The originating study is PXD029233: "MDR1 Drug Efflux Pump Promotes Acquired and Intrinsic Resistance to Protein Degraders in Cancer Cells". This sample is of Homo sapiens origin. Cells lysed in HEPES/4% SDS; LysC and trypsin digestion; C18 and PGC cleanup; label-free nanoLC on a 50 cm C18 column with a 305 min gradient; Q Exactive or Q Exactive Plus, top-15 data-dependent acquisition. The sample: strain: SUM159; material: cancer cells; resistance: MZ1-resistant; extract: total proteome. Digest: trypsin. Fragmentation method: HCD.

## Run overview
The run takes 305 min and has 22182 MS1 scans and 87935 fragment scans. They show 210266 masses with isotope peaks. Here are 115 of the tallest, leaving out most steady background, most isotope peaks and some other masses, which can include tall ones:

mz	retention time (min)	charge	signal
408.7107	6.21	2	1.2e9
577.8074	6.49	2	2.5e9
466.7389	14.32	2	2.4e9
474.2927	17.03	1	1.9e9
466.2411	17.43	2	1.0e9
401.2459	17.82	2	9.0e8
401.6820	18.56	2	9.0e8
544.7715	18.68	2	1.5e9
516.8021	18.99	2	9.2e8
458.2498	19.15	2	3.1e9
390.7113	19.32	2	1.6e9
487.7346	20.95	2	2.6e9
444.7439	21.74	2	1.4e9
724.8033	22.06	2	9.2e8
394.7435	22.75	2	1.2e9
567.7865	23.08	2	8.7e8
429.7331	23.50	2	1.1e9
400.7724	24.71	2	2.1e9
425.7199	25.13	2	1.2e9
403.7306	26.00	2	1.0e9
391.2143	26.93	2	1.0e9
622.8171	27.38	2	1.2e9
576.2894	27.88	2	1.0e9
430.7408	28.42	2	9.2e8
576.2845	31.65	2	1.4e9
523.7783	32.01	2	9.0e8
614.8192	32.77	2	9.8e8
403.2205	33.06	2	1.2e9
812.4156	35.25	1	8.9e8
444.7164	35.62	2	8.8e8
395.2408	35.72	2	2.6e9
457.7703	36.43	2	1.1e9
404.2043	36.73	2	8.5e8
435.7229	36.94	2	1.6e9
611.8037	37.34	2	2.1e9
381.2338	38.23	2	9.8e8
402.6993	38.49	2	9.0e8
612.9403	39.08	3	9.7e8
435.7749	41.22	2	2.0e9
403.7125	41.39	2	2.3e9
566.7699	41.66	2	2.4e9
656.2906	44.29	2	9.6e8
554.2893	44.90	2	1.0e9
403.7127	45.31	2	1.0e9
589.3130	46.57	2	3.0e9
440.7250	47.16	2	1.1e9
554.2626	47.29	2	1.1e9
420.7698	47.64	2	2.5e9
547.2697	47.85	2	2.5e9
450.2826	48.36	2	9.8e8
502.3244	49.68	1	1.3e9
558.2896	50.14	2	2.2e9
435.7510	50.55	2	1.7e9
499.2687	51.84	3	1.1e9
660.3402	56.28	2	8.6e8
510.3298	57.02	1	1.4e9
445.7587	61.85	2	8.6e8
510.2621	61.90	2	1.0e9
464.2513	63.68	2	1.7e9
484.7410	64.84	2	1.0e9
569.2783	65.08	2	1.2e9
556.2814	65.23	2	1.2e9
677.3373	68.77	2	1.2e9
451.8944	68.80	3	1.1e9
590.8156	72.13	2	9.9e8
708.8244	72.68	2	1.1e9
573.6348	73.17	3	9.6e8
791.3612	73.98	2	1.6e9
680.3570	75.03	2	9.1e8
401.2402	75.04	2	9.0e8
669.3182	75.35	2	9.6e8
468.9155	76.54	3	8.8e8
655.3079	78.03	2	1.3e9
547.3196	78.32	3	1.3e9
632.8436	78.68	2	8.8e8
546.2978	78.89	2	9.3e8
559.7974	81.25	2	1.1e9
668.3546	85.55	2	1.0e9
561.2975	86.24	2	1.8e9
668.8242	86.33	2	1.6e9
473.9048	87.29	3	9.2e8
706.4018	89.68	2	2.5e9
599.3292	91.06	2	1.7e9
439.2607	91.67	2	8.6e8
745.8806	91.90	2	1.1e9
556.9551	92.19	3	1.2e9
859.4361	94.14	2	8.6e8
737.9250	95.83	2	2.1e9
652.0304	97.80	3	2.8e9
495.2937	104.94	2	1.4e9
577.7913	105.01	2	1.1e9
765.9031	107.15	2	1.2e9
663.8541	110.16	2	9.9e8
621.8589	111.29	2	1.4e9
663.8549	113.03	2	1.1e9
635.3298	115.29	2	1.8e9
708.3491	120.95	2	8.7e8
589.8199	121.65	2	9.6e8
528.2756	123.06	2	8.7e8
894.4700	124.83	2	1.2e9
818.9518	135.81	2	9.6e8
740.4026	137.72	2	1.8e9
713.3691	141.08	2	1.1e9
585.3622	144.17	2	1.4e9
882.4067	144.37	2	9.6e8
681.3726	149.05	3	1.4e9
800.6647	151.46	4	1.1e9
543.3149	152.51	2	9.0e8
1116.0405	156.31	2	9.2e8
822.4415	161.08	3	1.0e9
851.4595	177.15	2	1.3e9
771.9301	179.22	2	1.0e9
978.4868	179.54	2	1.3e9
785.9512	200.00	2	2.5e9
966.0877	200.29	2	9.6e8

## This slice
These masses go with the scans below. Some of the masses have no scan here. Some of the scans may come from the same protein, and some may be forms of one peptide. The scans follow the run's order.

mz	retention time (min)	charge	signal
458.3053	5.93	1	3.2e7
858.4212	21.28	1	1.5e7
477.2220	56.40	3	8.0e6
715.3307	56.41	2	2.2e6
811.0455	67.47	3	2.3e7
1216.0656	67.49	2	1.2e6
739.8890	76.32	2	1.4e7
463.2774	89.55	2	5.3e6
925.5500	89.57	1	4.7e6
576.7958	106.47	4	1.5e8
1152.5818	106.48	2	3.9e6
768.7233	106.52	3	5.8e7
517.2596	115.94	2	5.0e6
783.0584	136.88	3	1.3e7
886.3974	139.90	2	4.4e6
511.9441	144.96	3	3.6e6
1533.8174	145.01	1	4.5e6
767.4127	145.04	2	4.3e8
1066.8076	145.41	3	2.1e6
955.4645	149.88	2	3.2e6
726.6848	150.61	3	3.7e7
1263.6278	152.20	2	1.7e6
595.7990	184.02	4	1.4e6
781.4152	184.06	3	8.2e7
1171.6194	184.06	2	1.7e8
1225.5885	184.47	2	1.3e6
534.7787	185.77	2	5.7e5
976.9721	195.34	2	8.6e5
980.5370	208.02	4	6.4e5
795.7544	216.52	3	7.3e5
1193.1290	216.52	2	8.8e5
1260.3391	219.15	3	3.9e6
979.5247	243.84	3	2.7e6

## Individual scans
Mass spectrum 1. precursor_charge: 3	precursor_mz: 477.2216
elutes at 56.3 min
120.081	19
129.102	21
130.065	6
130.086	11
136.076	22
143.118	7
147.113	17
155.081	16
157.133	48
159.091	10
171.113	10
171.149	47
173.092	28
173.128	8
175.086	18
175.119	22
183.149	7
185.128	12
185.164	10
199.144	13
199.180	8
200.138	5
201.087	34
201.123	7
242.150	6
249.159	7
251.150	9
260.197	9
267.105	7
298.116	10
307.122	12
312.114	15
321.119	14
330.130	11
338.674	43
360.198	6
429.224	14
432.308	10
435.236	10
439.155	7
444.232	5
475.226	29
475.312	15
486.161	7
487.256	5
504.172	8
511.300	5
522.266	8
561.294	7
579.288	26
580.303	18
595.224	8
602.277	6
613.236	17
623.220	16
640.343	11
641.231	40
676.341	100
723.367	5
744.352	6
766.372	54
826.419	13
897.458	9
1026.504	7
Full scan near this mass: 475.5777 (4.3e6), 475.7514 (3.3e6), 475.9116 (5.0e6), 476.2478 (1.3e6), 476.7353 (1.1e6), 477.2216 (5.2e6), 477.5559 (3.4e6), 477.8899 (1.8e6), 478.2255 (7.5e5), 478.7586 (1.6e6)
Proposed sequence: W[Oxidation]GDEHIPGSPYR (0.70)
From: Filamin-A (FLNA, P21333), if the peptide is right
Explained peaks: 136.076 (Imm-Y); 159.091 (Imm-W); 175.086 (a(1)); 175.119 (y(1)); 312.114 (b(5)-H2O(2+)); 321.119 (b(5)(2+)); 338.674 (y(6)(2+)); 435.236 (y(3)); 439.155 (int GDEH); 486.161 (b(4)-H2O); 504.172 (b(4)); 522.266 (y(4)); 579.288 (y(5)); 613.236 (a(5)); 623.220 (b(5)-H2O); 641.231 (b(5)); 676.341 (y(6))

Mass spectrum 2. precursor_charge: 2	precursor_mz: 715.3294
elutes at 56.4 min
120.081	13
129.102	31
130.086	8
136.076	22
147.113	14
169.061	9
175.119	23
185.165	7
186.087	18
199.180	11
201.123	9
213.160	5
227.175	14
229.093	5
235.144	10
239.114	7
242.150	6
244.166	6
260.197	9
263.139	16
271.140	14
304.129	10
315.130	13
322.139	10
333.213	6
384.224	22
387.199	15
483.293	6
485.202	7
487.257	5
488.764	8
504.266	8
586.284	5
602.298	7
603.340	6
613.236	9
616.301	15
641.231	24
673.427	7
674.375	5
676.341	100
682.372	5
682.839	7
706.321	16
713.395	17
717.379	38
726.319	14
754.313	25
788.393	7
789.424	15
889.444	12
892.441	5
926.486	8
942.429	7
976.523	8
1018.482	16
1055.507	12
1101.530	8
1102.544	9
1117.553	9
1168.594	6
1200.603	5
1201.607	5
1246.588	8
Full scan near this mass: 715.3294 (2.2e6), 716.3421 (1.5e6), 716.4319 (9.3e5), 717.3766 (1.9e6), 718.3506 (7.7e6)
Proposed sequence: W[Oxidation]GDEHIPGSPYR (0.35)
From: Filamin-A (FLNA, P21333), if the peptide is right
Explained peaks: 136.076 (Imm-Y); 175.119 (y(1)); 613.236 (a(5)); 641.231 (b(5)); 676.341 (y(6)); 706.321 (p-H2O(2+)); 726.319 (a(6)); 754.313 (b(6)); 789.424 (y(7)); 926.486 (y(8))

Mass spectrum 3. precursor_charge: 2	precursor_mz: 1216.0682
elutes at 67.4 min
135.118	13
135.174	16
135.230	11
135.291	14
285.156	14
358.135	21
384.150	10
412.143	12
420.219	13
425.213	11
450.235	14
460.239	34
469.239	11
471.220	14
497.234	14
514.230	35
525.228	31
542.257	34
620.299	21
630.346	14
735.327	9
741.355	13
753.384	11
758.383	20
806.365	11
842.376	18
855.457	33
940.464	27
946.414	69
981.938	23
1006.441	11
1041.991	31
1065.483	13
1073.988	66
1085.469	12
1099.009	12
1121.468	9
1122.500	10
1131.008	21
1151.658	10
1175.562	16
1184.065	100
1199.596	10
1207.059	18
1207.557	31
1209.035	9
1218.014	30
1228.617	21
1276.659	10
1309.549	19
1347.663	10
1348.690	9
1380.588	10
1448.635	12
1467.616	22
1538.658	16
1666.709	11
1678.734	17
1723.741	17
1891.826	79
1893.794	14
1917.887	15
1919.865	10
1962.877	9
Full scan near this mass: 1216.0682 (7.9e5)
Proposed sequence: VANPSGNLTETYVQDRGDGM[Oxidation]YK (0.90)
From: Filamin-A (FLNA, P21333)
Explained peaks: 285.156 (b(3)); 450.235 (y(4)-CH4SO); 469.239 (b(5)); 514.230 (y(4)); 753.384 (b(8)); 842.376 (y(7)); 981.938 (y(17)(2+)); 1041.991 (y(19)-CH4SO(2+)); 1065.483 (y(19)-NH3(2+)); 1073.988 (y(19)(2+)); 1085.469 (y(9)); 1099.009 (y(20)-CH4SO(2+)); 1122.500 (y(20)-NH3(2+)); 1131.008 (y(20)(2+)); 1184.065 (p-CH4SO(2+)); 1207.059 (p-H2O(2+)); 1207.557 (p-NH3(2+)); 1448.635 (y(12)); 1678.734 (y(14)); 1917.887 (b(18)); 1962.877 (y(17))

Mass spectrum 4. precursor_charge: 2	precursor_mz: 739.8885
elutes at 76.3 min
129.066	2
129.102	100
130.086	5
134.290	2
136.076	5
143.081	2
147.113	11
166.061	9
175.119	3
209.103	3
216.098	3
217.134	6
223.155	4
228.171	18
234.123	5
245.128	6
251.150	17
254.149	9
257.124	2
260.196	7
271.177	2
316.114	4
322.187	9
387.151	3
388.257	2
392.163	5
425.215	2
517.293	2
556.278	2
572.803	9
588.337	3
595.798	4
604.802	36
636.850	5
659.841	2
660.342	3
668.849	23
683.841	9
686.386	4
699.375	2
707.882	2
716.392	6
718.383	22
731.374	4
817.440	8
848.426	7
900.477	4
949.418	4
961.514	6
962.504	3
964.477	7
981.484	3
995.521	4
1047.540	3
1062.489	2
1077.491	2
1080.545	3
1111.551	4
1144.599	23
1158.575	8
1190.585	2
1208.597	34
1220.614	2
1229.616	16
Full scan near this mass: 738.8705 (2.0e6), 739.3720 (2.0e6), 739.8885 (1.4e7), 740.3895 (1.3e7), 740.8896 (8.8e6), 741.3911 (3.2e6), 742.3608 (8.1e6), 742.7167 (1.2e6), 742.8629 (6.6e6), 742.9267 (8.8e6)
Proposed sequence: [Carbamyl]-VKPFM[Oxidation]TGAAEQIK (0.90)
From: Translationally-controlled tumor protein (TPT1, P13693) (or a close relative)
Explained peaks: 129.102 (y(1)-H2O); 130.086 (y(1)-NH3); 143.081 (b(1)); 147.113 (y(1)); 254.149 (b(2)-NH3); 260.196 (y(2)); 271.177 (b(2)); 388.257 (y(3)); 392.163 (int PFM[Oxidation]); 517.293 (y(4)); 556.278 (y(10)(2+)); 572.803 (y(11)-CH4SO(2+)); 588.337 (y(5)); 595.798 (y(11)-H2O(2+)); 604.802 (y(11)(2+)); 636.850 (y(12)-CH4SO(2+)); 659.841 (y(12)-H2O(2+)); 660.342 (y(12)-NH3(2+)); 668.849 (y(12)(2+)); 716.392 (y(7)); 731.374 (p-NH3(2+)); 817.440 (y(8)); 900.477 (y(9)-CH4SO); 964.477 (y(9)); 1047.540 (y(10)-CH4SO); 1111.551 (y(10)); 1144.599 (y(11)-CH4SO); 1190.585 (y(11)-H2O); 1208.597 (y(11))

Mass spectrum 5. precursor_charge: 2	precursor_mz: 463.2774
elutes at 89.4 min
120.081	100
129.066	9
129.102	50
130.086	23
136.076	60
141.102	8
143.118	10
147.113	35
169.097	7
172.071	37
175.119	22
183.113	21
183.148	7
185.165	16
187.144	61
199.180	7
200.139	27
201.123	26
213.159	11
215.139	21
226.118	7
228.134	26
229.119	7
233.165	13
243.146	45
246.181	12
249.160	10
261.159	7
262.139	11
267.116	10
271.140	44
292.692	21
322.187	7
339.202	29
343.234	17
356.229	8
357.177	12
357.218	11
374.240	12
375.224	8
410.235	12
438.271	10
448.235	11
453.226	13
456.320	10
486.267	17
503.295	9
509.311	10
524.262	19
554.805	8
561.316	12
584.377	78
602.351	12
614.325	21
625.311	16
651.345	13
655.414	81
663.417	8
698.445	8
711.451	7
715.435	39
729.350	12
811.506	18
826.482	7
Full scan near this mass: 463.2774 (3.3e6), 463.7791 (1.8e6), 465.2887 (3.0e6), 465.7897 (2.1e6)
Proposed sequence: [Carbamyl]-AGVAPLQVK (0.90)
From: Filamin-A (FLNA, P21333)
Explained peaks: 129.102 (y(1)-H2O); 130.086 (y(1)-NH3); 147.113 (y(1)); 172.071 (b(2)); 228.134 (int GVA); 243.146 (a(3)); 246.181 (y(2)); 271.140 (b(3)); 292.692 (y(5)(2+)); 339.202 (int PLQ); 356.229 (y(3)-H2O); 374.240 (y(3)); 438.271 (int PLQV); 584.377 (y(5)); 655.414 (y(6)); 811.506 (y(8))

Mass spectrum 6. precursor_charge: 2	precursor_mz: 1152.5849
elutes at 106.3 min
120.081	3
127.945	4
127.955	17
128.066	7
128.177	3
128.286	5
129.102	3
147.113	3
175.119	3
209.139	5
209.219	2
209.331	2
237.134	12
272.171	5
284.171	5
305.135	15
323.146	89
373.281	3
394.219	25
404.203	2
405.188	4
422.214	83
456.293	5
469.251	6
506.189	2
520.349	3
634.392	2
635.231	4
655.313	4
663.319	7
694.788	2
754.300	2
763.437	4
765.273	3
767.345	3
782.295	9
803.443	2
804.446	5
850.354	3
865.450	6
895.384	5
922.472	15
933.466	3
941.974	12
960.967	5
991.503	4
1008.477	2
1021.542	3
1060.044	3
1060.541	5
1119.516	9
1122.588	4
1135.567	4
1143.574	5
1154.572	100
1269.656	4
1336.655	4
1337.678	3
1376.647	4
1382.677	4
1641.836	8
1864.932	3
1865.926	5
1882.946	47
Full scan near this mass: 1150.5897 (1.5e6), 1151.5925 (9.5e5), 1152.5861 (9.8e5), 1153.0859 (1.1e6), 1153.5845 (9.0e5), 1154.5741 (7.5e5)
Proposed sequence: GQHVPGSPFQFTVGPLGEGGAHK (0.99)
From: Filamin-A (FLNA, P21333) (or a close relative)
Explained peaks: 120.081 (Imm-F); 129.102 (y(1)-H2O); 147.113 (y(1)); 209.139 (int HV-CO); 237.134 (int HV); 284.171 (y(2)); 305.135 (b(3)-H2O); 323.146 (b(3)); 394.219 (y(4)-H2O); 404.203 (b(4)-H2O); 405.188 (b(4)-NH3); 422.214 (b(4)); 469.251 (y(5)); 655.313 (y(7)); 663.319 (b(7)); 865.450 (y(9)); 922.472 (y(10)); 933.466 (y(19)-NH3(2+)); 941.974 (y(19)(2+)); 991.503 (y(20)(2+)); 1021.542 (y(11)); 1060.044 (y(21)(2+)); 1060.541 (y(21)(2+)+i); 1122.588 (y(12)); 1143.574 (p-H2O(2+)); 1269.656 (y(13)); 1382.677 (b(13)); 1641.836 (y(16)); 1864.932 (y(19)-H2O); 1865.926 (y(19)-NH3); 1882.946 (y(19))

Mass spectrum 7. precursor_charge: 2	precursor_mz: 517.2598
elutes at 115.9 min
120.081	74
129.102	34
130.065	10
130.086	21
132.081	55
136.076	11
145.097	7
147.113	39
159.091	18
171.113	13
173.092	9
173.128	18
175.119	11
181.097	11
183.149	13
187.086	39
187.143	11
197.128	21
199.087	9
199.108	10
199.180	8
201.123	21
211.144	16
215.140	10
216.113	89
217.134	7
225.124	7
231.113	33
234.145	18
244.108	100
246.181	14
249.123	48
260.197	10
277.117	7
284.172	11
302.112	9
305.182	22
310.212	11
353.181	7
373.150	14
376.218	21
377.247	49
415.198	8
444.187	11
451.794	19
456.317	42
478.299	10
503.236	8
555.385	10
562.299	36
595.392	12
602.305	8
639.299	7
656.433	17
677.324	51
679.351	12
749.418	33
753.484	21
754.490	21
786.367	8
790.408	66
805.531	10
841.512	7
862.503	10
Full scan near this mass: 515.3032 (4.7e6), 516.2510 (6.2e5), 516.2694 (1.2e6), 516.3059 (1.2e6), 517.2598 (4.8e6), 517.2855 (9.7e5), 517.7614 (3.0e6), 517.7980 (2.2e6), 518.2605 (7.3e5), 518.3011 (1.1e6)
Proposed sequence: GWIDWAASK (0.99)
From: Protein NDRG3 (NDRG3, Q9UGV2)
Explained peaks: 129.102 (y(1)-H2O); 130.086 (y(1)-NH3); 147.113 (y(1)); 159.091 (Imm-W); 216.113 (a(2)); 234.145 (y(2)); 244.108 (b(2)); 305.182 (y(3)); 373.150 (int DWA); 376.218 (y(4)); 415.198 (int WID); 444.187 (int DWAA); 562.299 (y(5)); 677.324 (y(6)); 790.408 (y(7))

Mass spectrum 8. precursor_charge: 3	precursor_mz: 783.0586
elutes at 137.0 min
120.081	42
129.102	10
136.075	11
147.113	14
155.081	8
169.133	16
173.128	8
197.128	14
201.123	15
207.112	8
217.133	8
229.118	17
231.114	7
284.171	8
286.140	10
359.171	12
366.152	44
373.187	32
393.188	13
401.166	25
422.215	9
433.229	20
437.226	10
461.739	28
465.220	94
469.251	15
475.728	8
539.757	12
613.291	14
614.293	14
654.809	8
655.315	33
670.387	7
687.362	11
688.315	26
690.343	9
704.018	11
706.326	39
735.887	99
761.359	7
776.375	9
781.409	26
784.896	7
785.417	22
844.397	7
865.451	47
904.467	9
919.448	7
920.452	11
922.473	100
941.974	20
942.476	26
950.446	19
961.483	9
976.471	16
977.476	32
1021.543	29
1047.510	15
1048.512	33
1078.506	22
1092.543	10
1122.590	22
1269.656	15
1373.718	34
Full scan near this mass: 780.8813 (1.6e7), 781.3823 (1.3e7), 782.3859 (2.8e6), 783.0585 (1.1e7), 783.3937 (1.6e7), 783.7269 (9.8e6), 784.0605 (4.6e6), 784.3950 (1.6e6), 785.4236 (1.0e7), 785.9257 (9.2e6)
Relative to scan 6, this peptide measures about 43.00 Da heavier. The peaks in common include scan 6's y(5), y(7), y(9), y(10), y(11), y(12), y(13) and y(19)(2+). Shifted by that mass: scan 6's b(3) to 366.152, b(4) to 465.220, b(7) to 706.326.
Proposed sequence: [Carbamyl]-GQHVPGSPFQFTVGPLGEGGAHK (0.80)
From: Filamin-A (FLNA, P21333) (or a close relative), if the peptide is right
Explained peaks: 120.081 (Imm-F); 129.102 (y(1)-H2O); 147.113 (y(1)); 155.081 (int PG); 169.133 (int VP-CO); 173.128 (int TV-CO); 197.128 (int VP); 201.123 (int TV); 284.171 (y(2)); 366.152 (b(3)); 373.187 (int PFQ); 393.188 (b(8)-H2O(2+)); 433.229 (y(9)(2+)); 437.226 (a(4)); 461.739 (y(10)(2+)); 465.220 (b(4)); 469.251 (y(5)); 475.728 (b(9)(2+)); 539.757 (b(10)(2+)); 613.291 (b(11)(2+)); 614.293 (int PGSPFQ); 654.809 (b(12)-H2O(2+)); 655.315 (y(7)); 688.315 (b(7)-H2O); 706.326 (b(7)); 865.451 (y(9)); 904.467 (y(10)-H2O); 922.473 (y(10)); 941.974 (y(19)(2+)); 942.476 (y(19)(2+)+i); 950.446 (b(9)); 1021.543 (y(11)); 1078.506 (b(10)); 1122.590 (y(12)); 1269.656 (y(13))

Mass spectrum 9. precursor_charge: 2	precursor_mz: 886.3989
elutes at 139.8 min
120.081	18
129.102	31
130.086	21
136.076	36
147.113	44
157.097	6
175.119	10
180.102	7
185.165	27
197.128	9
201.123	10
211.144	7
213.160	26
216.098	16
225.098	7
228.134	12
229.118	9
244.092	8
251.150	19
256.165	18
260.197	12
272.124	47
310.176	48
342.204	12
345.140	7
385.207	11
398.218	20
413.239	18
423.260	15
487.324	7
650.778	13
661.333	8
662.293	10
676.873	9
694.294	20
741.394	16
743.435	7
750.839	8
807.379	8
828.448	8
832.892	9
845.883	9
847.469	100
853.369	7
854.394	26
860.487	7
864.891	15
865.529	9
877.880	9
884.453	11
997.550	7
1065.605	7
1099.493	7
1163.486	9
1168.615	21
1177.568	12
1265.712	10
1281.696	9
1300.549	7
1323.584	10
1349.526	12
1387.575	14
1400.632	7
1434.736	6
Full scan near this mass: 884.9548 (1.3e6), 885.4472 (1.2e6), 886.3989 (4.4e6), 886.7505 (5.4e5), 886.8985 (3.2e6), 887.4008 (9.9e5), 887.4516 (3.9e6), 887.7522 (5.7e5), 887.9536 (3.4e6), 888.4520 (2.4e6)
Proposed sequence: [Carbamyl]-DLISHDEM[Oxidation]FSDIYK (0.85)
From: Translationally-controlled tumor protein (TPT1, P13693)
Explained peaks: 120.081 (Imm-F); 129.102 (y(1)-H2O); 130.086 (y(1)-NH3); 136.076 (Imm-Y); 147.113 (y(1)); 272.124 (b(2)); 310.176 (y(2)); 385.207 (b(3)); 423.260 (y(3)); 650.778 (y(10)(2+)); 662.293 (y(11)-CH4SO(2+)); 694.294 (y(11)(2+)); 750.839 (y(12)(2+)); 807.379 (y(13)(2+)); 853.369 (b(7)); 854.394 (p-CH4SO(2+)); 877.880 (p-NH3(2+)); 1099.493 (y(9)-CH4SO); 1163.486 (y(9)); 1300.549 (y(10)); 1323.584 (y(11)-CH4SO); 1349.526 (b(11)); 1387.575 (y(11))

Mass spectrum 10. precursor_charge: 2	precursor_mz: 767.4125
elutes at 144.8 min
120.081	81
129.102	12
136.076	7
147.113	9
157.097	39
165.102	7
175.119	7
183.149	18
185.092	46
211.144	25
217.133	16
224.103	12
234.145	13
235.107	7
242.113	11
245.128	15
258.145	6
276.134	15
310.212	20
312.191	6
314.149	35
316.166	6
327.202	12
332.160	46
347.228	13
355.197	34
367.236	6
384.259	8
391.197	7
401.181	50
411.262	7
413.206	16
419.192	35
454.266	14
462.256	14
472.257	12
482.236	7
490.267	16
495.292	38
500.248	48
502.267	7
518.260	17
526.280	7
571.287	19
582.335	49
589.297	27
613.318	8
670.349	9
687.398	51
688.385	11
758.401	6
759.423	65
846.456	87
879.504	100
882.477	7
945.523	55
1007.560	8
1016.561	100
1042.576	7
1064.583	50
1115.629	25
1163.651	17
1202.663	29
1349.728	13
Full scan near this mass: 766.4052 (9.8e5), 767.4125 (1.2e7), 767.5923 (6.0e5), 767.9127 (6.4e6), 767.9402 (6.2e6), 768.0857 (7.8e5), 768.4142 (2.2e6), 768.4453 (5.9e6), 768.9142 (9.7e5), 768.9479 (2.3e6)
Proposed sequence: SPFSVAVSPSLDLSK (0.99)
From: Filamin-A (FLNA, P21333)
Explained peaks: 120.081 (Imm-F); 129.102 (y(1)-H2O); 147.113 (y(1)); 157.097 (a(2)); 185.092 (b(2)); 217.133 (int PF-CO); 234.145 (y(2)); 235.107 (int FS); 245.128 (int PF); 258.145 (int SVA); 314.149 (b(3)-H2O); 332.160 (b(3)); 347.228 (y(3)); 355.197 (int AVSP); 391.197 (a(4)); 401.181 (b(4)-H2O); 419.192 (b(4)); 462.256 (y(4)); 490.267 (a(5)); 500.248 (b(5)-H2O); 502.267 (int PFSVA); 518.260 (b(5)); 571.287 (b(6)-H2O); 589.297 (b(6)); 613.318 (int PSLDLS); 670.349 (b(7)-H2O); 758.401 (p-H2O(2+)); 759.423 (y(7)); 846.456 (y(8)); 945.523 (y(9)); 1016.561 (y(10)); 1115.629 (y(11)); 1202.663 (y(12)); 1349.728 (y(13))

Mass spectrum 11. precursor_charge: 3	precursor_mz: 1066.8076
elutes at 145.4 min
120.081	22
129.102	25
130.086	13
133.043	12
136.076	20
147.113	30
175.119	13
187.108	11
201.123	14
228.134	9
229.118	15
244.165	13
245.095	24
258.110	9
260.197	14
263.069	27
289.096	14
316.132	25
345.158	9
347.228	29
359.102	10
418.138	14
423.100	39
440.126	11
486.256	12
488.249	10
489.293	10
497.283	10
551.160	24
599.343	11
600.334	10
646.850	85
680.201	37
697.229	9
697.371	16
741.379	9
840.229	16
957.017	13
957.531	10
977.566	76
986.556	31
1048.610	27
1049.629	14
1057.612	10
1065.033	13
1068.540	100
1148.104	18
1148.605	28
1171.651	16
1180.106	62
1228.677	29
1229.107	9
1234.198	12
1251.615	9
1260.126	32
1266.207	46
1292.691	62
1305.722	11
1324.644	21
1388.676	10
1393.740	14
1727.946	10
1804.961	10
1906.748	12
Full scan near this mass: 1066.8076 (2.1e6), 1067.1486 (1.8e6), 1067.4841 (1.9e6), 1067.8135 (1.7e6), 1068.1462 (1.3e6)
Proposed sequence: M[Oxidation]DC[Carbamidomethyl]QEC[Carbamidomethyl]PEGYRVTYTPM[Oxidation]APGSYLISIK (0.90)
From: Filamin-A (FLNA, P21333)
Explained peaks: 129.102 (y(1)-H2O); 130.086 (y(1)-NH3); 133.043 (Imm-C(cam)); 136.076 (Imm-Y); 147.113 (y(1)); 201.123 (int VT); 245.095 (int PM[Oxidation]); 258.110 (int QE); 260.197 (y(2)); 263.069 (b(2)); 289.096 (int C[Carbamidomethyl]Q); 316.132 (int PM[Oxidation]A); 347.228 (y(3)); 359.102 (b(3)-CH4SO); 418.138 (int C[Carbamidomethyl]QE); 423.100 (b(3)); 489.293 (y(9)(2+)); 551.160 (b(4)); 646.850 (y(12)(2+)); 680.201 (b(5)); 697.371 (y(13)(2+)); 840.229 (b(6)); 957.017 (y(17)(2+)); 977.566 (y(9)); 1048.610 (y(10)); 1148.104 (y(21)-CH4SO(2+)); 1148.605 (y(21)-CH4SO(2+)+i); 1180.106 (y(21)(2+)); 1251.615 (y(22)-NH3(2+)); 1260.126 (y(22)(2+)); 1292.691 (y(12)); 1324.644 (y(23)(2+)); 1388.676 (y(24)(2+)); 1393.740 (y(13)); 1906.748 (b(15))

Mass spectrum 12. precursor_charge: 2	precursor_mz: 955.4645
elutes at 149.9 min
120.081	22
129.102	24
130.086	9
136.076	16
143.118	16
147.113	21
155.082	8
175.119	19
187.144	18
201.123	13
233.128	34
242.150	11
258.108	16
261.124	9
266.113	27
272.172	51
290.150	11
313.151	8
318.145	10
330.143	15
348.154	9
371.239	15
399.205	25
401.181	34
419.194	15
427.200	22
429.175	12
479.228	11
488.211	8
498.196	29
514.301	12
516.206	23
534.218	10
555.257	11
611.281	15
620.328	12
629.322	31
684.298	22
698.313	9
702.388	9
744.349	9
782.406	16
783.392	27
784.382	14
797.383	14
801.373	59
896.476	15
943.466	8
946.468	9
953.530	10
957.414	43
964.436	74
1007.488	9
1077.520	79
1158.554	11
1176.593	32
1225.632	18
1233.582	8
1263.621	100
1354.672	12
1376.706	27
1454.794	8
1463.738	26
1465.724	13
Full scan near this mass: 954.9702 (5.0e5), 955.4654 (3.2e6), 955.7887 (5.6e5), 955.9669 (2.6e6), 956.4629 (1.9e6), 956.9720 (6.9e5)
Proposed sequence: EGPYSISVLYGDEEVPR (0.99)
From: Filamin-A (FLNA, P21333)
Explained peaks: 136.076 (Imm-Y); 155.082 (int GP); 175.119 (y(1)); 201.123 (int SI); 233.128 (int PY-CO); 261.124 (int PY); 266.113 (b(3)-H2O); 272.172 (y(2)); 318.145 (int GPY); 330.143 (int PYS-H2O); 348.154 (int PYS); 371.239 (y(3)); 429.175 (b(4)-H2O); 516.206 (b(5)-H2O); 534.218 (b(5)); 629.322 (y(5)); 744.349 (y(6)); 801.373 (y(7)); 964.436 (y(8)); 1077.520 (y(9)); 1176.593 (y(10)); 1263.621 (y(11)); 1376.706 (y(12)); 1463.738 (y(13))

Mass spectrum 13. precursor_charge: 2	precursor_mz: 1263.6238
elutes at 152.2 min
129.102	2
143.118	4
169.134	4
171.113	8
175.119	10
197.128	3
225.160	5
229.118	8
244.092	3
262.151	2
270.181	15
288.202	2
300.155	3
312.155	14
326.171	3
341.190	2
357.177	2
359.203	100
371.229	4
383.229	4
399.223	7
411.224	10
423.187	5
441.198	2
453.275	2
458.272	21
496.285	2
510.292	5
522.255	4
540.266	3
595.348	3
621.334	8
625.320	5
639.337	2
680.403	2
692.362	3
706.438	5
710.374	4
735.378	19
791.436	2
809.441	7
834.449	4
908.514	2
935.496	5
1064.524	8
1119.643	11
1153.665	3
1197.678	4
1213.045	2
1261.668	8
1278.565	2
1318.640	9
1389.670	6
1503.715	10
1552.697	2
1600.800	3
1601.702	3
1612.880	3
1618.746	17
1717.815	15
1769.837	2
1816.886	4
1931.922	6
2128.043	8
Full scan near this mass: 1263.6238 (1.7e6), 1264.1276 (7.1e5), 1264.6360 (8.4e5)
Proposed sequence: GLVEPVDVVDNAD[Dehydrated]GTQTVNYVPSR (0.80)
From: Filamin-A (FLNA, P21333), if the peptide is right
Explained peaks: 143.118 (a(2)); 169.134 (int PV-CO); 171.113 (b(2)); 175.119 (y(1)); 197.128 (int PV); 229.118 (int VE); 262.151 (y(2)); 270.181 (b(3)); 312.155 (int PVD); 326.171 (int VEP); 341.190 (y(3)-H2O); 359.203 (y(3)); 371.229 (a(4)); 399.223 (b(4)); 411.224 (int PVDV); 441.198 (int EPVD); 458.272 (y(4)); 510.292 (int PVDVV); 595.348 (b(6)); 621.334 (y(5)); 625.320 (int PVDVVD); 692.362 (b(7)-H2O); 710.374 (b(7)); 735.378 (y(6)); 791.436 (b(8)-H2O); 809.441 (b(8)); 834.449 (y(7)); 908.514 (b(9)); 935.496 (y(8)); 1064.524 (y(20)(2+)); 1318.640 (y(12)); 1389.670 (y(13)); 1503.715 (y(14)); 1618.746 (y(15)); 1717.815 (y(16)); 1816.886 (y(17)); 1931.922 (y(18)); 2128.043 (y(20))

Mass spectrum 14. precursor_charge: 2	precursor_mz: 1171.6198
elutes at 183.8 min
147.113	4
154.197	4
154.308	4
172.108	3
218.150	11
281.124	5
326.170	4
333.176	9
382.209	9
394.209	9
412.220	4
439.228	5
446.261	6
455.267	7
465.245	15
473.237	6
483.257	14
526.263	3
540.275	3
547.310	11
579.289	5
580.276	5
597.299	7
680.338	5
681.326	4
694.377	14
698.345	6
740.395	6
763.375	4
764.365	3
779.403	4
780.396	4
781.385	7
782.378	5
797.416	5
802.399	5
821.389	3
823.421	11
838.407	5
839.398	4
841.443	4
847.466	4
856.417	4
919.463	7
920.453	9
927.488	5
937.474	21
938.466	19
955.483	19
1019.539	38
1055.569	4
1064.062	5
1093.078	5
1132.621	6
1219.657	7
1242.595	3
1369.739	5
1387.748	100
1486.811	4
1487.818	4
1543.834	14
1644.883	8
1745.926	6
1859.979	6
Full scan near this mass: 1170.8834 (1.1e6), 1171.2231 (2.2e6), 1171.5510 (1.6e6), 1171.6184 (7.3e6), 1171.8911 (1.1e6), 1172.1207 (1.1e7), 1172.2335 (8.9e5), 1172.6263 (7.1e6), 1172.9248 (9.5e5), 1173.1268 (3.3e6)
Proposed sequence: ASGPGLNTTGVPASLPVEFTIDAK (0.99)
From: Filamin-A (FLNA, P21333)
Explained peaks: 147.113 (y(1)); 218.150 (y(2)); 326.170 (int PVE); 333.176 (y(3)); 382.209 (int PGLN); 446.261 (y(4)); 465.245 (b(6)-H2O); 473.237 (int PVEF); 483.257 (b(6)); 547.310 (y(5)); 579.289 (b(7)-H2O); 580.276 (b(7)-NH3); 597.299 (b(7)); 680.338 (b(8)-H2O); 681.326 (b(8)-NH3); 694.377 (y(6)); 698.345 (b(8)); 781.385 (b(9)-H2O); 823.421 (y(7)); 838.407 (b(10)-H2O); 856.417 (b(10)); 927.488 (a(11)); 937.474 (b(11)-H2O); 938.466 (b(11)-NH3); 955.483 (b(11)); 1019.539 (y(9)); 1064.062 (y(21)(2+)); 1132.621 (y(10)); 1219.657 (y(11)); 1369.739 (y(13)-H2O); 1387.748 (y(13)); 1486.811 (y(14)); 1487.818 (y(14)+i); 1543.834 (y(15)); 1644.883 (y(16)); 1745.926 (y(17)); 1859.979 (y(18))

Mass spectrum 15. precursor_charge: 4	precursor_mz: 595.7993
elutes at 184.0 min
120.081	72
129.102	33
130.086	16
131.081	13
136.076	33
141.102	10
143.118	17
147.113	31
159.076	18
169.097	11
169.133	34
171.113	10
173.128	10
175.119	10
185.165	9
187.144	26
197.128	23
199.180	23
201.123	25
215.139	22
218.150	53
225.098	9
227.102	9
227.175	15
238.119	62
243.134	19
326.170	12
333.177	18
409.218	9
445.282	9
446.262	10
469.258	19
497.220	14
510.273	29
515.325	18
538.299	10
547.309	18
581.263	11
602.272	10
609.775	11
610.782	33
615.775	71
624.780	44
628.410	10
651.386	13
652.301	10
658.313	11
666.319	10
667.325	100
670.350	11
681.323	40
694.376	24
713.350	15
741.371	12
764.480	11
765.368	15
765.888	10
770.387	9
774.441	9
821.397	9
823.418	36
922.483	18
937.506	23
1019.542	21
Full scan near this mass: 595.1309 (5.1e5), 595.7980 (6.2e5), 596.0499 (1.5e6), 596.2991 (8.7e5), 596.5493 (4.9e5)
Proposed sequence: unassigned

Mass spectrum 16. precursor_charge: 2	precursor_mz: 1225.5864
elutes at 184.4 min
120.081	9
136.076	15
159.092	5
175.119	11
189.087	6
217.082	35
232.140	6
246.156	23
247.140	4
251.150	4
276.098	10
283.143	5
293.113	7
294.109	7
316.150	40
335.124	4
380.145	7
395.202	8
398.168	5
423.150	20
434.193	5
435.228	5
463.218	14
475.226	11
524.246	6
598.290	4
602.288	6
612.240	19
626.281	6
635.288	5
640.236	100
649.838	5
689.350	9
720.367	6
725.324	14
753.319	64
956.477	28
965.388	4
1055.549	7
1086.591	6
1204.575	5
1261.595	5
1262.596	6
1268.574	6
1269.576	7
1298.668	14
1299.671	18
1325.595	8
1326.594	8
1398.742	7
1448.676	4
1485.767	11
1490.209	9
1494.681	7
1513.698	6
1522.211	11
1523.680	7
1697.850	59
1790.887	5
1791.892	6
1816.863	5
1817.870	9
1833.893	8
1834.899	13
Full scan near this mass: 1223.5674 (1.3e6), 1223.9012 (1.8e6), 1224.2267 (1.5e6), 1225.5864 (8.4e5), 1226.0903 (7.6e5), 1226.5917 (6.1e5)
Proposed sequence: FN[Ammonia-loss]EEHIPDSPFVVPVASPSGDAR (0.35)
From: Filamin-A (FLNA, P21333), if the peptide is right
Explained peaks: 120.081 (Imm-F); 175.119 (y(1)); 246.156 (y(2)); 251.150 (int HI); 602.288 (y(6)); 612.240 (a(5)); 640.236 (b(5)); 725.324 (a(6)); 753.319 (b(6)); 956.477 (y(10)); 1055.549 (y(11)); 1398.742 (y(14)); 1485.767 (y(15)); 1494.681 (b(13)); 1697.850 (y(17))

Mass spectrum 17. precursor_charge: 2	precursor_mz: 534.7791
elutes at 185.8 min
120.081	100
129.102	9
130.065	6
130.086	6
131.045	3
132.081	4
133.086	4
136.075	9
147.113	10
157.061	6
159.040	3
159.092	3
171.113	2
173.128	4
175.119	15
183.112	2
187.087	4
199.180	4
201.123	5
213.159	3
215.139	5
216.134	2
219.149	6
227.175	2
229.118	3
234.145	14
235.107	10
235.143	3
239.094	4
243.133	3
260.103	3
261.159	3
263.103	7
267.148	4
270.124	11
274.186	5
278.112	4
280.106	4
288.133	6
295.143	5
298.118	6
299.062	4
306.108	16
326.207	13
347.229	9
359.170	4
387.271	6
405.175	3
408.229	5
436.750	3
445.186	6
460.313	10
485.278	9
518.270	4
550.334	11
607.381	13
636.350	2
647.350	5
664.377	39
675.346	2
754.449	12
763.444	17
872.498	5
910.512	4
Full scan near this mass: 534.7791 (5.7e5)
Proposed sequence: [Carbamyl]-DFVNYLVR (0.85)
From: ATP-dependent RNA helicase A (DHX9, Q08211)
Explained peaks: 120.081 (Imm-F); 131.045 (a(1)); 136.075 (Imm-Y); 159.040 (b(1)); 175.119 (y(1)); 213.159 (int LV); 274.186 (y(2)); 278.112 (a(2)); 306.108 (b(2)); 387.271 (y(3)); 405.175 (b(3)); 550.334 (y(4)); 647.350 (y(5)-NH3); 664.377 (y(5)); 763.444 (y(6)); 910.512 (y(7))

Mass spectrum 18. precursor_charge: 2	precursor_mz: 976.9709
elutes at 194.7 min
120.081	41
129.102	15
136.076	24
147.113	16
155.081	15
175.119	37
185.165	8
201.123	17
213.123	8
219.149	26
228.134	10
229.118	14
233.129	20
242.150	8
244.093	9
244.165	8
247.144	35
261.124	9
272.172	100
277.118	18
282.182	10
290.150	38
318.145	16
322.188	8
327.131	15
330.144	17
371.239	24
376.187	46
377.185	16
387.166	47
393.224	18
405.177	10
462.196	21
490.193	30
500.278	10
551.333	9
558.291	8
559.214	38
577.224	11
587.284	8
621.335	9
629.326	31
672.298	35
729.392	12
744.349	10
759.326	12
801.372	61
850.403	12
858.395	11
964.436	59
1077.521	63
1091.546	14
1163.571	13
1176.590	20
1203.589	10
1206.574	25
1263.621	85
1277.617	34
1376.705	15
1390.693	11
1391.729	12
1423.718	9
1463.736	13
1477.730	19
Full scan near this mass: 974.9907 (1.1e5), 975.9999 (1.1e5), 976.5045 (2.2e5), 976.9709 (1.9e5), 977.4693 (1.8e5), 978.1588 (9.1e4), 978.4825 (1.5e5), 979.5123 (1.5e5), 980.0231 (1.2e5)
Relative to scan 12, this peptide measures about 43.01 Da heavier. Shared peaks include that scan's y(6), y(7), y(8), y(9), y(10), y(11), y(12) and y(13). Moved by the same mass: scan 12's b(5) to 577.224.
Proposed sequence: [Carbamyl]-EGPYSISVLYGDEEVPR (0.90)
From: Filamin-A (FLNA, P21333)
Explained peaks: 136.076 (Imm-Y); 155.081 (int GP); 175.119 (y(1)); 201.123 (int SI); 229.118 (int EV); 233.129 (int PY-CO); 261.124 (int PY); 272.172 (y(2)); 318.145 (int GPY); 327.131 (b(3)); 371.239 (y(3)); 405.177 (int GPYS); 462.196 (a(4)); 490.193 (b(4)); 500.278 (y(4)); 559.214 (b(5)-H2O); 577.224 (b(5)); 629.326 (y(5)); 672.298 (b(6)-H2O); 744.349 (y(6)); 759.326 (b(7)-H2O); 801.372 (y(7)); 858.395 (b(8)-H2O); 964.436 (y(8)); 1077.521 (y(9)); 1176.590 (y(10)); 1263.621 (y(11)); 1376.705 (y(12)); 1463.736 (y(13))

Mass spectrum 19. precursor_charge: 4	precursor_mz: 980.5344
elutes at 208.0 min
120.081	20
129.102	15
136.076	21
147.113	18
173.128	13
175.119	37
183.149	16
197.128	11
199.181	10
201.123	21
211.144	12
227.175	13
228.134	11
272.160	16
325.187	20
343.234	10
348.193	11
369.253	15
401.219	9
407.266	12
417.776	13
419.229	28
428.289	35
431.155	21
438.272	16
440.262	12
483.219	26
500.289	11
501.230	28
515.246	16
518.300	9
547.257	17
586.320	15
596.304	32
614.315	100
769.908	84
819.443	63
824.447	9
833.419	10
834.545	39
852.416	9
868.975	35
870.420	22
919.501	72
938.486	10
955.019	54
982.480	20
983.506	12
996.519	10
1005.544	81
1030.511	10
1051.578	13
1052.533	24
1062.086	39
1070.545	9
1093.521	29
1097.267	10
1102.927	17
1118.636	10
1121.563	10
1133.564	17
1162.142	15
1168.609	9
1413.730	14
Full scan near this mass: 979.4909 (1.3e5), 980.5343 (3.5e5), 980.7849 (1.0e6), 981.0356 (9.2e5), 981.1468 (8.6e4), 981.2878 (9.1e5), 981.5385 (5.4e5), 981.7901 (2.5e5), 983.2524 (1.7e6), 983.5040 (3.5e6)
Proposed sequence: VGSAADIPINISETDLSLLTATVVPPSGREEPC[Carbamidomethyl]LLKR (0.90)
From: Filamin-A (FLNA, P21333)
Explained peaks: 129.102 (a(2)); 173.128 (int IS-CO); 175.119 (y(1)); 183.149 (int IP-CO); 197.128 (int VP); 199.181 (int LL-CO); 201.123 (int IS); 211.144 (int IP); 227.175 (int LL); 228.134 (int IN); 272.160 (int ATV); 325.187 (int PIN); 438.272 (int IPIN); 483.219 (b(6)-H2O); 501.230 (b(6)); 586.320 (a(7)); 596.304 (b(7)-H2O); 614.315 (b(7)); 769.908 (y(13)(2+)); 819.443 (y(14)(2+)); 824.447 (b(9)); 868.975 (y(15)(2+)); 919.501 (y(16)(2+)); 938.486 (b(10)); 955.019 (y(17)(2+)); 1005.544 (y(18)(2+)); 1051.578 (b(11)); 1062.086 (y(19)(2+)); 1118.636 (y(20)(2+)); 1162.142 (y(21)(2+))

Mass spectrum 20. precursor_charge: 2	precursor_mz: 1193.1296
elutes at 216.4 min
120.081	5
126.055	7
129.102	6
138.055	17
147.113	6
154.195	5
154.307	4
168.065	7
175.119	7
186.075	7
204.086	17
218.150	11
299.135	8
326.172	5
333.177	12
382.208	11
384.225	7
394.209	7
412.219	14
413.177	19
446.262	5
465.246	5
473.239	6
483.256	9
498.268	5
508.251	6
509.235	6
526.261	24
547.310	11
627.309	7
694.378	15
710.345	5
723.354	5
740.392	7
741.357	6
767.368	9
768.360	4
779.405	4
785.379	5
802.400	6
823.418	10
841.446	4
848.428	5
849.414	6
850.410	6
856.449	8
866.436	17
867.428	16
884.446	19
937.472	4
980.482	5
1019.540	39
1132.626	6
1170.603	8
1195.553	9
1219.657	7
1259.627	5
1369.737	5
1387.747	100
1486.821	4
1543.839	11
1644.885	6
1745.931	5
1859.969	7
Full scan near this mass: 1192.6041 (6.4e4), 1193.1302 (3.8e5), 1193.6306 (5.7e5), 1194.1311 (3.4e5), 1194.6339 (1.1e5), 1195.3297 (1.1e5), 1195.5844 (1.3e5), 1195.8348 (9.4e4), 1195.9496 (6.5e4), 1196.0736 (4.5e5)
Proposed sequence: [Carbamyl]-ASGPGLNTTGVPASLPVEFTIDAK (0.45)
From: Filamin-A (FLNA, P21333), if the peptide is right
Explained peaks: 120.081 (Imm-F); 129.102 (y(1)-H2O); 147.113 (y(1)); 218.150 (y(2)); 299.135 (int SGPG); 326.172 (int PVE); 333.177 (y(3)); 382.208 (int PGLN); 413.177 (b(5)); 446.262 (y(4)); 473.239 (int PVEF); 483.256 (int PGLNT); 498.268 (a(6)); 508.251 (b(6)-H2O); 526.261 (b(6)); 547.310 (y(5)); 694.378 (y(6)); 741.357 (b(8)); 823.418 (y(7)); 980.482 (b(11)-H2O); 1019.540 (y(9)); 1132.626 (y(10)); 1219.657 (y(11)); 1369.737 (y(13)-H2O); 1387.747 (y(13)); 1486.821 (y(14)); 1543.839 (y(15)); 1644.885 (y(16)); 1745.931 (y(17)); 1859.969 (y(18))

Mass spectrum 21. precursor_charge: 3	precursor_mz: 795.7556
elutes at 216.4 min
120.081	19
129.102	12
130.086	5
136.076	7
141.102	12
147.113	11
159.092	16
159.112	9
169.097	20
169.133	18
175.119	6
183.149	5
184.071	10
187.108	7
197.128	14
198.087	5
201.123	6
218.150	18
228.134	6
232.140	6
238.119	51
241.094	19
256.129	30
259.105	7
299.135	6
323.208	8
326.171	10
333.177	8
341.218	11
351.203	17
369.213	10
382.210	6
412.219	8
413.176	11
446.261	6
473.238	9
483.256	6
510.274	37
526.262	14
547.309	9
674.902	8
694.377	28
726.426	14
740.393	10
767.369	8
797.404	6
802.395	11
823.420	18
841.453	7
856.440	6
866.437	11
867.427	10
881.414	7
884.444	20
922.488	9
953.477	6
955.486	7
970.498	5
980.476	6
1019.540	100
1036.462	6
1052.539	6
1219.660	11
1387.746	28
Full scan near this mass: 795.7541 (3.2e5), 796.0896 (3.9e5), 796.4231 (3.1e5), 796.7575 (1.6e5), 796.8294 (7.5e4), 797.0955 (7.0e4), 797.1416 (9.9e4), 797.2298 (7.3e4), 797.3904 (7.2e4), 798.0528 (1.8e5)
Compared with scan 14, the neutral mass is about 43.02 Da heavier. Shared peaks include that scan's y(3), y(4), y(5), y(6), y(7), y(9), y(11) and y(13).
Proposed sequence: [Carbamyl]-ASGPGLNTTGVPASLPVEFTIDAK (0.90)
From: Filamin-A (FLNA, P21333)
Explained peaks: 120.081 (Imm-F); 129.102 (y(1)-H2O); 130.086 (y(1)-NH3); 141.102 (int PA-CO); 147.113 (y(1)); 169.097 (int PA); 169.133 (int VP-CO); 184.071 (b(2)-H2O); 197.128 (int VP); 201.123 (y(2)-NH3); 218.150 (y(2)); 228.134 (int LN); 238.119 (int PAS-H2O); 241.094 (b(3)-H2O); 256.129 (int PAS); 259.105 (b(3)); 299.135 (int SGPG); 326.171 (int PVE); 333.177 (y(3)); 369.213 (int PASL); 382.210 (int PGLN); 413.176 (b(5)); 446.261 (y(4)); 473.238 (int PVEF); 483.256 (int PGLNT); 510.274 (y(9)(2+)); 526.262 (b(6)); 547.309 (y(5)); 694.377 (y(6)); 823.420 (y(7)); 881.414 (b(10)-H2O); 922.488 (y(8)); 980.476 (b(11)-H2O); 1019.540 (y(9)); 1219.660 (y(11)); 1387.746 (y(13))

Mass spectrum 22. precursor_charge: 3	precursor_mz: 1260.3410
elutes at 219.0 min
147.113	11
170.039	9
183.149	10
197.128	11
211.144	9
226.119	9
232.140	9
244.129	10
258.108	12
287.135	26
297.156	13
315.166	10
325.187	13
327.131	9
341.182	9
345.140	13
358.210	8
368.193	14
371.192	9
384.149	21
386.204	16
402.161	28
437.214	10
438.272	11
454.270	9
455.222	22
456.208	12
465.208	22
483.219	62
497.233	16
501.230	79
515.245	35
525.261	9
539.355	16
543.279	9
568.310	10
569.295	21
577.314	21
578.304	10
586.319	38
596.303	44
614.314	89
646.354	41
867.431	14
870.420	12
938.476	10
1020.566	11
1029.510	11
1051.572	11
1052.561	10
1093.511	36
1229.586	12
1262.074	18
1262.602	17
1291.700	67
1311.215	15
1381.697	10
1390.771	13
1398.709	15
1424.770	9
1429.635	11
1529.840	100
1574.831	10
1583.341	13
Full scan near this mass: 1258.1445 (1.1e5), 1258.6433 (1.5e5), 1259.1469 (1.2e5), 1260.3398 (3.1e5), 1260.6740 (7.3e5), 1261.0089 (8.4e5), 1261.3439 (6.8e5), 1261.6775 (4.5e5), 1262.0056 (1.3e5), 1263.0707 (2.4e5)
Proposed sequence: VGSAADIPINISETDLSLLTATVVPPSGREEP[Oxidation]C[Carbamidomethyl]LLK (0.35)
From: Filamin-A (FLNA, P21333), if the peptide is right
Explained peaks: 147.113 (y(1)); 226.119 (b(3)-H2O); 244.129 (b(3)); 258.108 (int AAD); 287.135 (int GSAA); 297.156 (b(4)-H2O); 315.166 (b(4)); 325.187 (int PIN); 345.140 (int SAAD); 358.210 (a(5)); 368.193 (b(5)-H2O); 371.192 (int AADI); 386.204 (b(5)); 438.272 (int IPIN); 483.219 (b(6)-H2O); 501.230 (b(6)); 586.319 (a(7)); 596.303 (b(7)-H2O); 614.314 (b(7)); 646.354 (y(5)); 1051.572 (b(11)); 1398.709 (y(12)); 1574.831 (y(29)-NH3(2+)); 1583.341 (y(29)(2+))

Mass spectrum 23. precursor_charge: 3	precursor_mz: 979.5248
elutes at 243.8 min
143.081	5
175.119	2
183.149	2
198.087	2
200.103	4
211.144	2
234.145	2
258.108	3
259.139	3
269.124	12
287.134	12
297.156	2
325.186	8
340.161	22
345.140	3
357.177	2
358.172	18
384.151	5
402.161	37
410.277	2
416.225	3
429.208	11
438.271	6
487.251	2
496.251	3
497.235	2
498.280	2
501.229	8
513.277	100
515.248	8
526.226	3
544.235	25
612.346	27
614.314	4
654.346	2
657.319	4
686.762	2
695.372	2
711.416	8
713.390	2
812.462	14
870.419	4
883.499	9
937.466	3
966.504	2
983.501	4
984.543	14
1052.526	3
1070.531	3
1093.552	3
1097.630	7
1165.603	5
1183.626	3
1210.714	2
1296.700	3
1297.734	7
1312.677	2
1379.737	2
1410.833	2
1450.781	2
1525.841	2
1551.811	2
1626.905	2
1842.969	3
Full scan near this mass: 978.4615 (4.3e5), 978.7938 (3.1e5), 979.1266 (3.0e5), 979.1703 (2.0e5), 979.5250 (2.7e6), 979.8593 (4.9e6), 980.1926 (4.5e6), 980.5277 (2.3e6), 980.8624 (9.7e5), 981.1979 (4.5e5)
Proposed sequence: [Carbamyl]-VGSAADIPINISETDLSLLTATVVPPSGR (0.90)
From: Filamin-A (FLNA, P21333)
Explained peaks: 143.081 (b(1)); 175.119 (y(1)); 183.149 (int IP-CO); 200.103 (b(2)); 211.144 (int IP); 258.108 (int AAD); 259.139 (a(3)); 269.124 (b(3)-H2O); 287.134 (b(3)); 325.186 (int PIN); 340.161 (b(4)-H2O); 345.140 (int SAAD); 358.172 (b(4)); 416.225 (y(4)); 429.208 (b(5)); 438.271 (int IPIN); 496.251 (y(5)-NH3); 513.277 (y(5)); 526.226 (b(6)-H2O); 544.235 (b(6)); 612.346 (y(6)); 654.346 (int PINISE); 657.319 (b(7)); 711.416 (y(7)); 812.462 (y(8)); 883.499 (y(9)); 984.543 (y(10)); 1097.630 (y(11)); 1210.714 (y(12)); 1297.734 (y(13)); 1410.833 (y(14)); 1626.905 (y(16)); 1842.969 (y(18))

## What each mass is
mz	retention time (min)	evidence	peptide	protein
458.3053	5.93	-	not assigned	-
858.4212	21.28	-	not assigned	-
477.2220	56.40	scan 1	W[Oxidation]GDEHIPGSPYR (uncertain)	FLNA, if the peptide is right
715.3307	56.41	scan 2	W[Oxidation]GDEHIPGSPYR (only a guess)	FLNA, if the peptide is right
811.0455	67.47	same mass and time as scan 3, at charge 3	VANPSGNLTETYVQDRGDGM[Oxidation]YK	FLNA
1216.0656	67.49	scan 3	VANPSGNLTETYVQDRGDGM[Oxidation]YK	FLNA
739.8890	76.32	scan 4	[Carbamyl]-VKPFM[Oxidation]TGAAEQIK	TPT1 (or a close relative)
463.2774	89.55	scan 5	[Carbamyl]-AGVAPLQVK	FLNA
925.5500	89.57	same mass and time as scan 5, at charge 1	[Carbamyl]-AGVAPLQVK	FLNA
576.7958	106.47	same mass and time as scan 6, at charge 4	GQHVPGSPFQFTVGPLGEGGAHK	FLNA (or a close relative)
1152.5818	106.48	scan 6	GQHVPGSPFQFTVGPLGEGGAHK	FLNA (or a close relative)
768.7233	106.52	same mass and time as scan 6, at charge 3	GQHVPGSPFQFTVGPLGEGGAHK	FLNA (or a close relative)
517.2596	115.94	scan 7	GWIDWAASK	NDRG3
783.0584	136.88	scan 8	[Carbamyl]-GQHVPGSPFQFTVGPLGEGGAHK (uncertain)	FLNA (or a close relative), if the peptide is right
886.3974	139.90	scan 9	[Carbamyl]-DLISHDEM[Oxidation]FSDIYK	TPT1
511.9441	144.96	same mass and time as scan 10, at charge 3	SPFSVAVSPSLDLSK	FLNA
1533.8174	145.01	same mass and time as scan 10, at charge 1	SPFSVAVSPSLDLSK	FLNA
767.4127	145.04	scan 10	SPFSVAVSPSLDLSK	FLNA
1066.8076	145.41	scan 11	M[Oxidation]DC[Carbamidomethyl]QEC[Carbamidomethyl]PEGYRVTYTPM[Oxidation]APGSYLISIK	FLNA
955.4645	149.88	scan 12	EGPYSISVLYGDEEVPR	FLNA
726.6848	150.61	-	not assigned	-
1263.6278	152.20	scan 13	GLVEPVDVVDNAD[Dehydrated]GTQTVNYVPSR (uncertain)	FLNA, if the peptide is right
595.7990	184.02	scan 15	not assigned	-
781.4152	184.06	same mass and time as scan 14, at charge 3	ASGPGLNTTGVPASLPVEFTIDAK	FLNA
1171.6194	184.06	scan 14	ASGPGLNTTGVPASLPVEFTIDAK	FLNA
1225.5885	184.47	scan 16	FN[Ammonia-loss]EEHIPDSPFVVPVASPSGDAR (only a guess)	FLNA, if the peptide is right
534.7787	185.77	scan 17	[Carbamyl]-DFVNYLVR	DHX9
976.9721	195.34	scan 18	[Carbamyl]-EGPYSISVLYGDEEVPR	FLNA
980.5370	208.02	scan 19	VGSAADIPINISETDLSLLTATVVPPSGREEPC[Carbamidomethyl]LLKR	FLNA
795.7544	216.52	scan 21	[Carbamyl]-ASGPGLNTTGVPASLPVEFTIDAK	FLNA
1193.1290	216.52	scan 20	[Carbamyl]-ASGPGLNTTGVPASLPVEFTIDAK (only a guess)	FLNA, if the peptide is right
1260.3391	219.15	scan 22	VGSAADIPINISETDLSLLTATVVPPSGREEP[Oxidation]C[Carbamidomethyl]LLK (only a guess)	FLNA, if the peptide is right
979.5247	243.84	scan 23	[Carbamyl]-VGSAADIPINISETDLSLLTATVVPPSGR	FLNA

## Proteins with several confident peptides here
- Scans 3, 5, 6, 10, 11, 12, 14, 18, 19, 21 and 23: 9 peptides of Filamin-A (FLNA, P21333). These scans cover residues 959-973, 1297-1318, 1478-1486, 1516-1532, 1550-1573, 1965-2001, 2218-2240 and 2474-2500 of its 2647 residues. 1 of the peptides could also come from a close relative. Scans 1, 2, 8, 13, 16, 20 and 22 may belong here too.
- Scans 4 and 9: 2 peptides of Translationally-controlled tumor protein (TPT1, P13693). These scans cover residues 6-19 and 111-123 of its 172 residues. 1 of the peptides could also come from a close relative.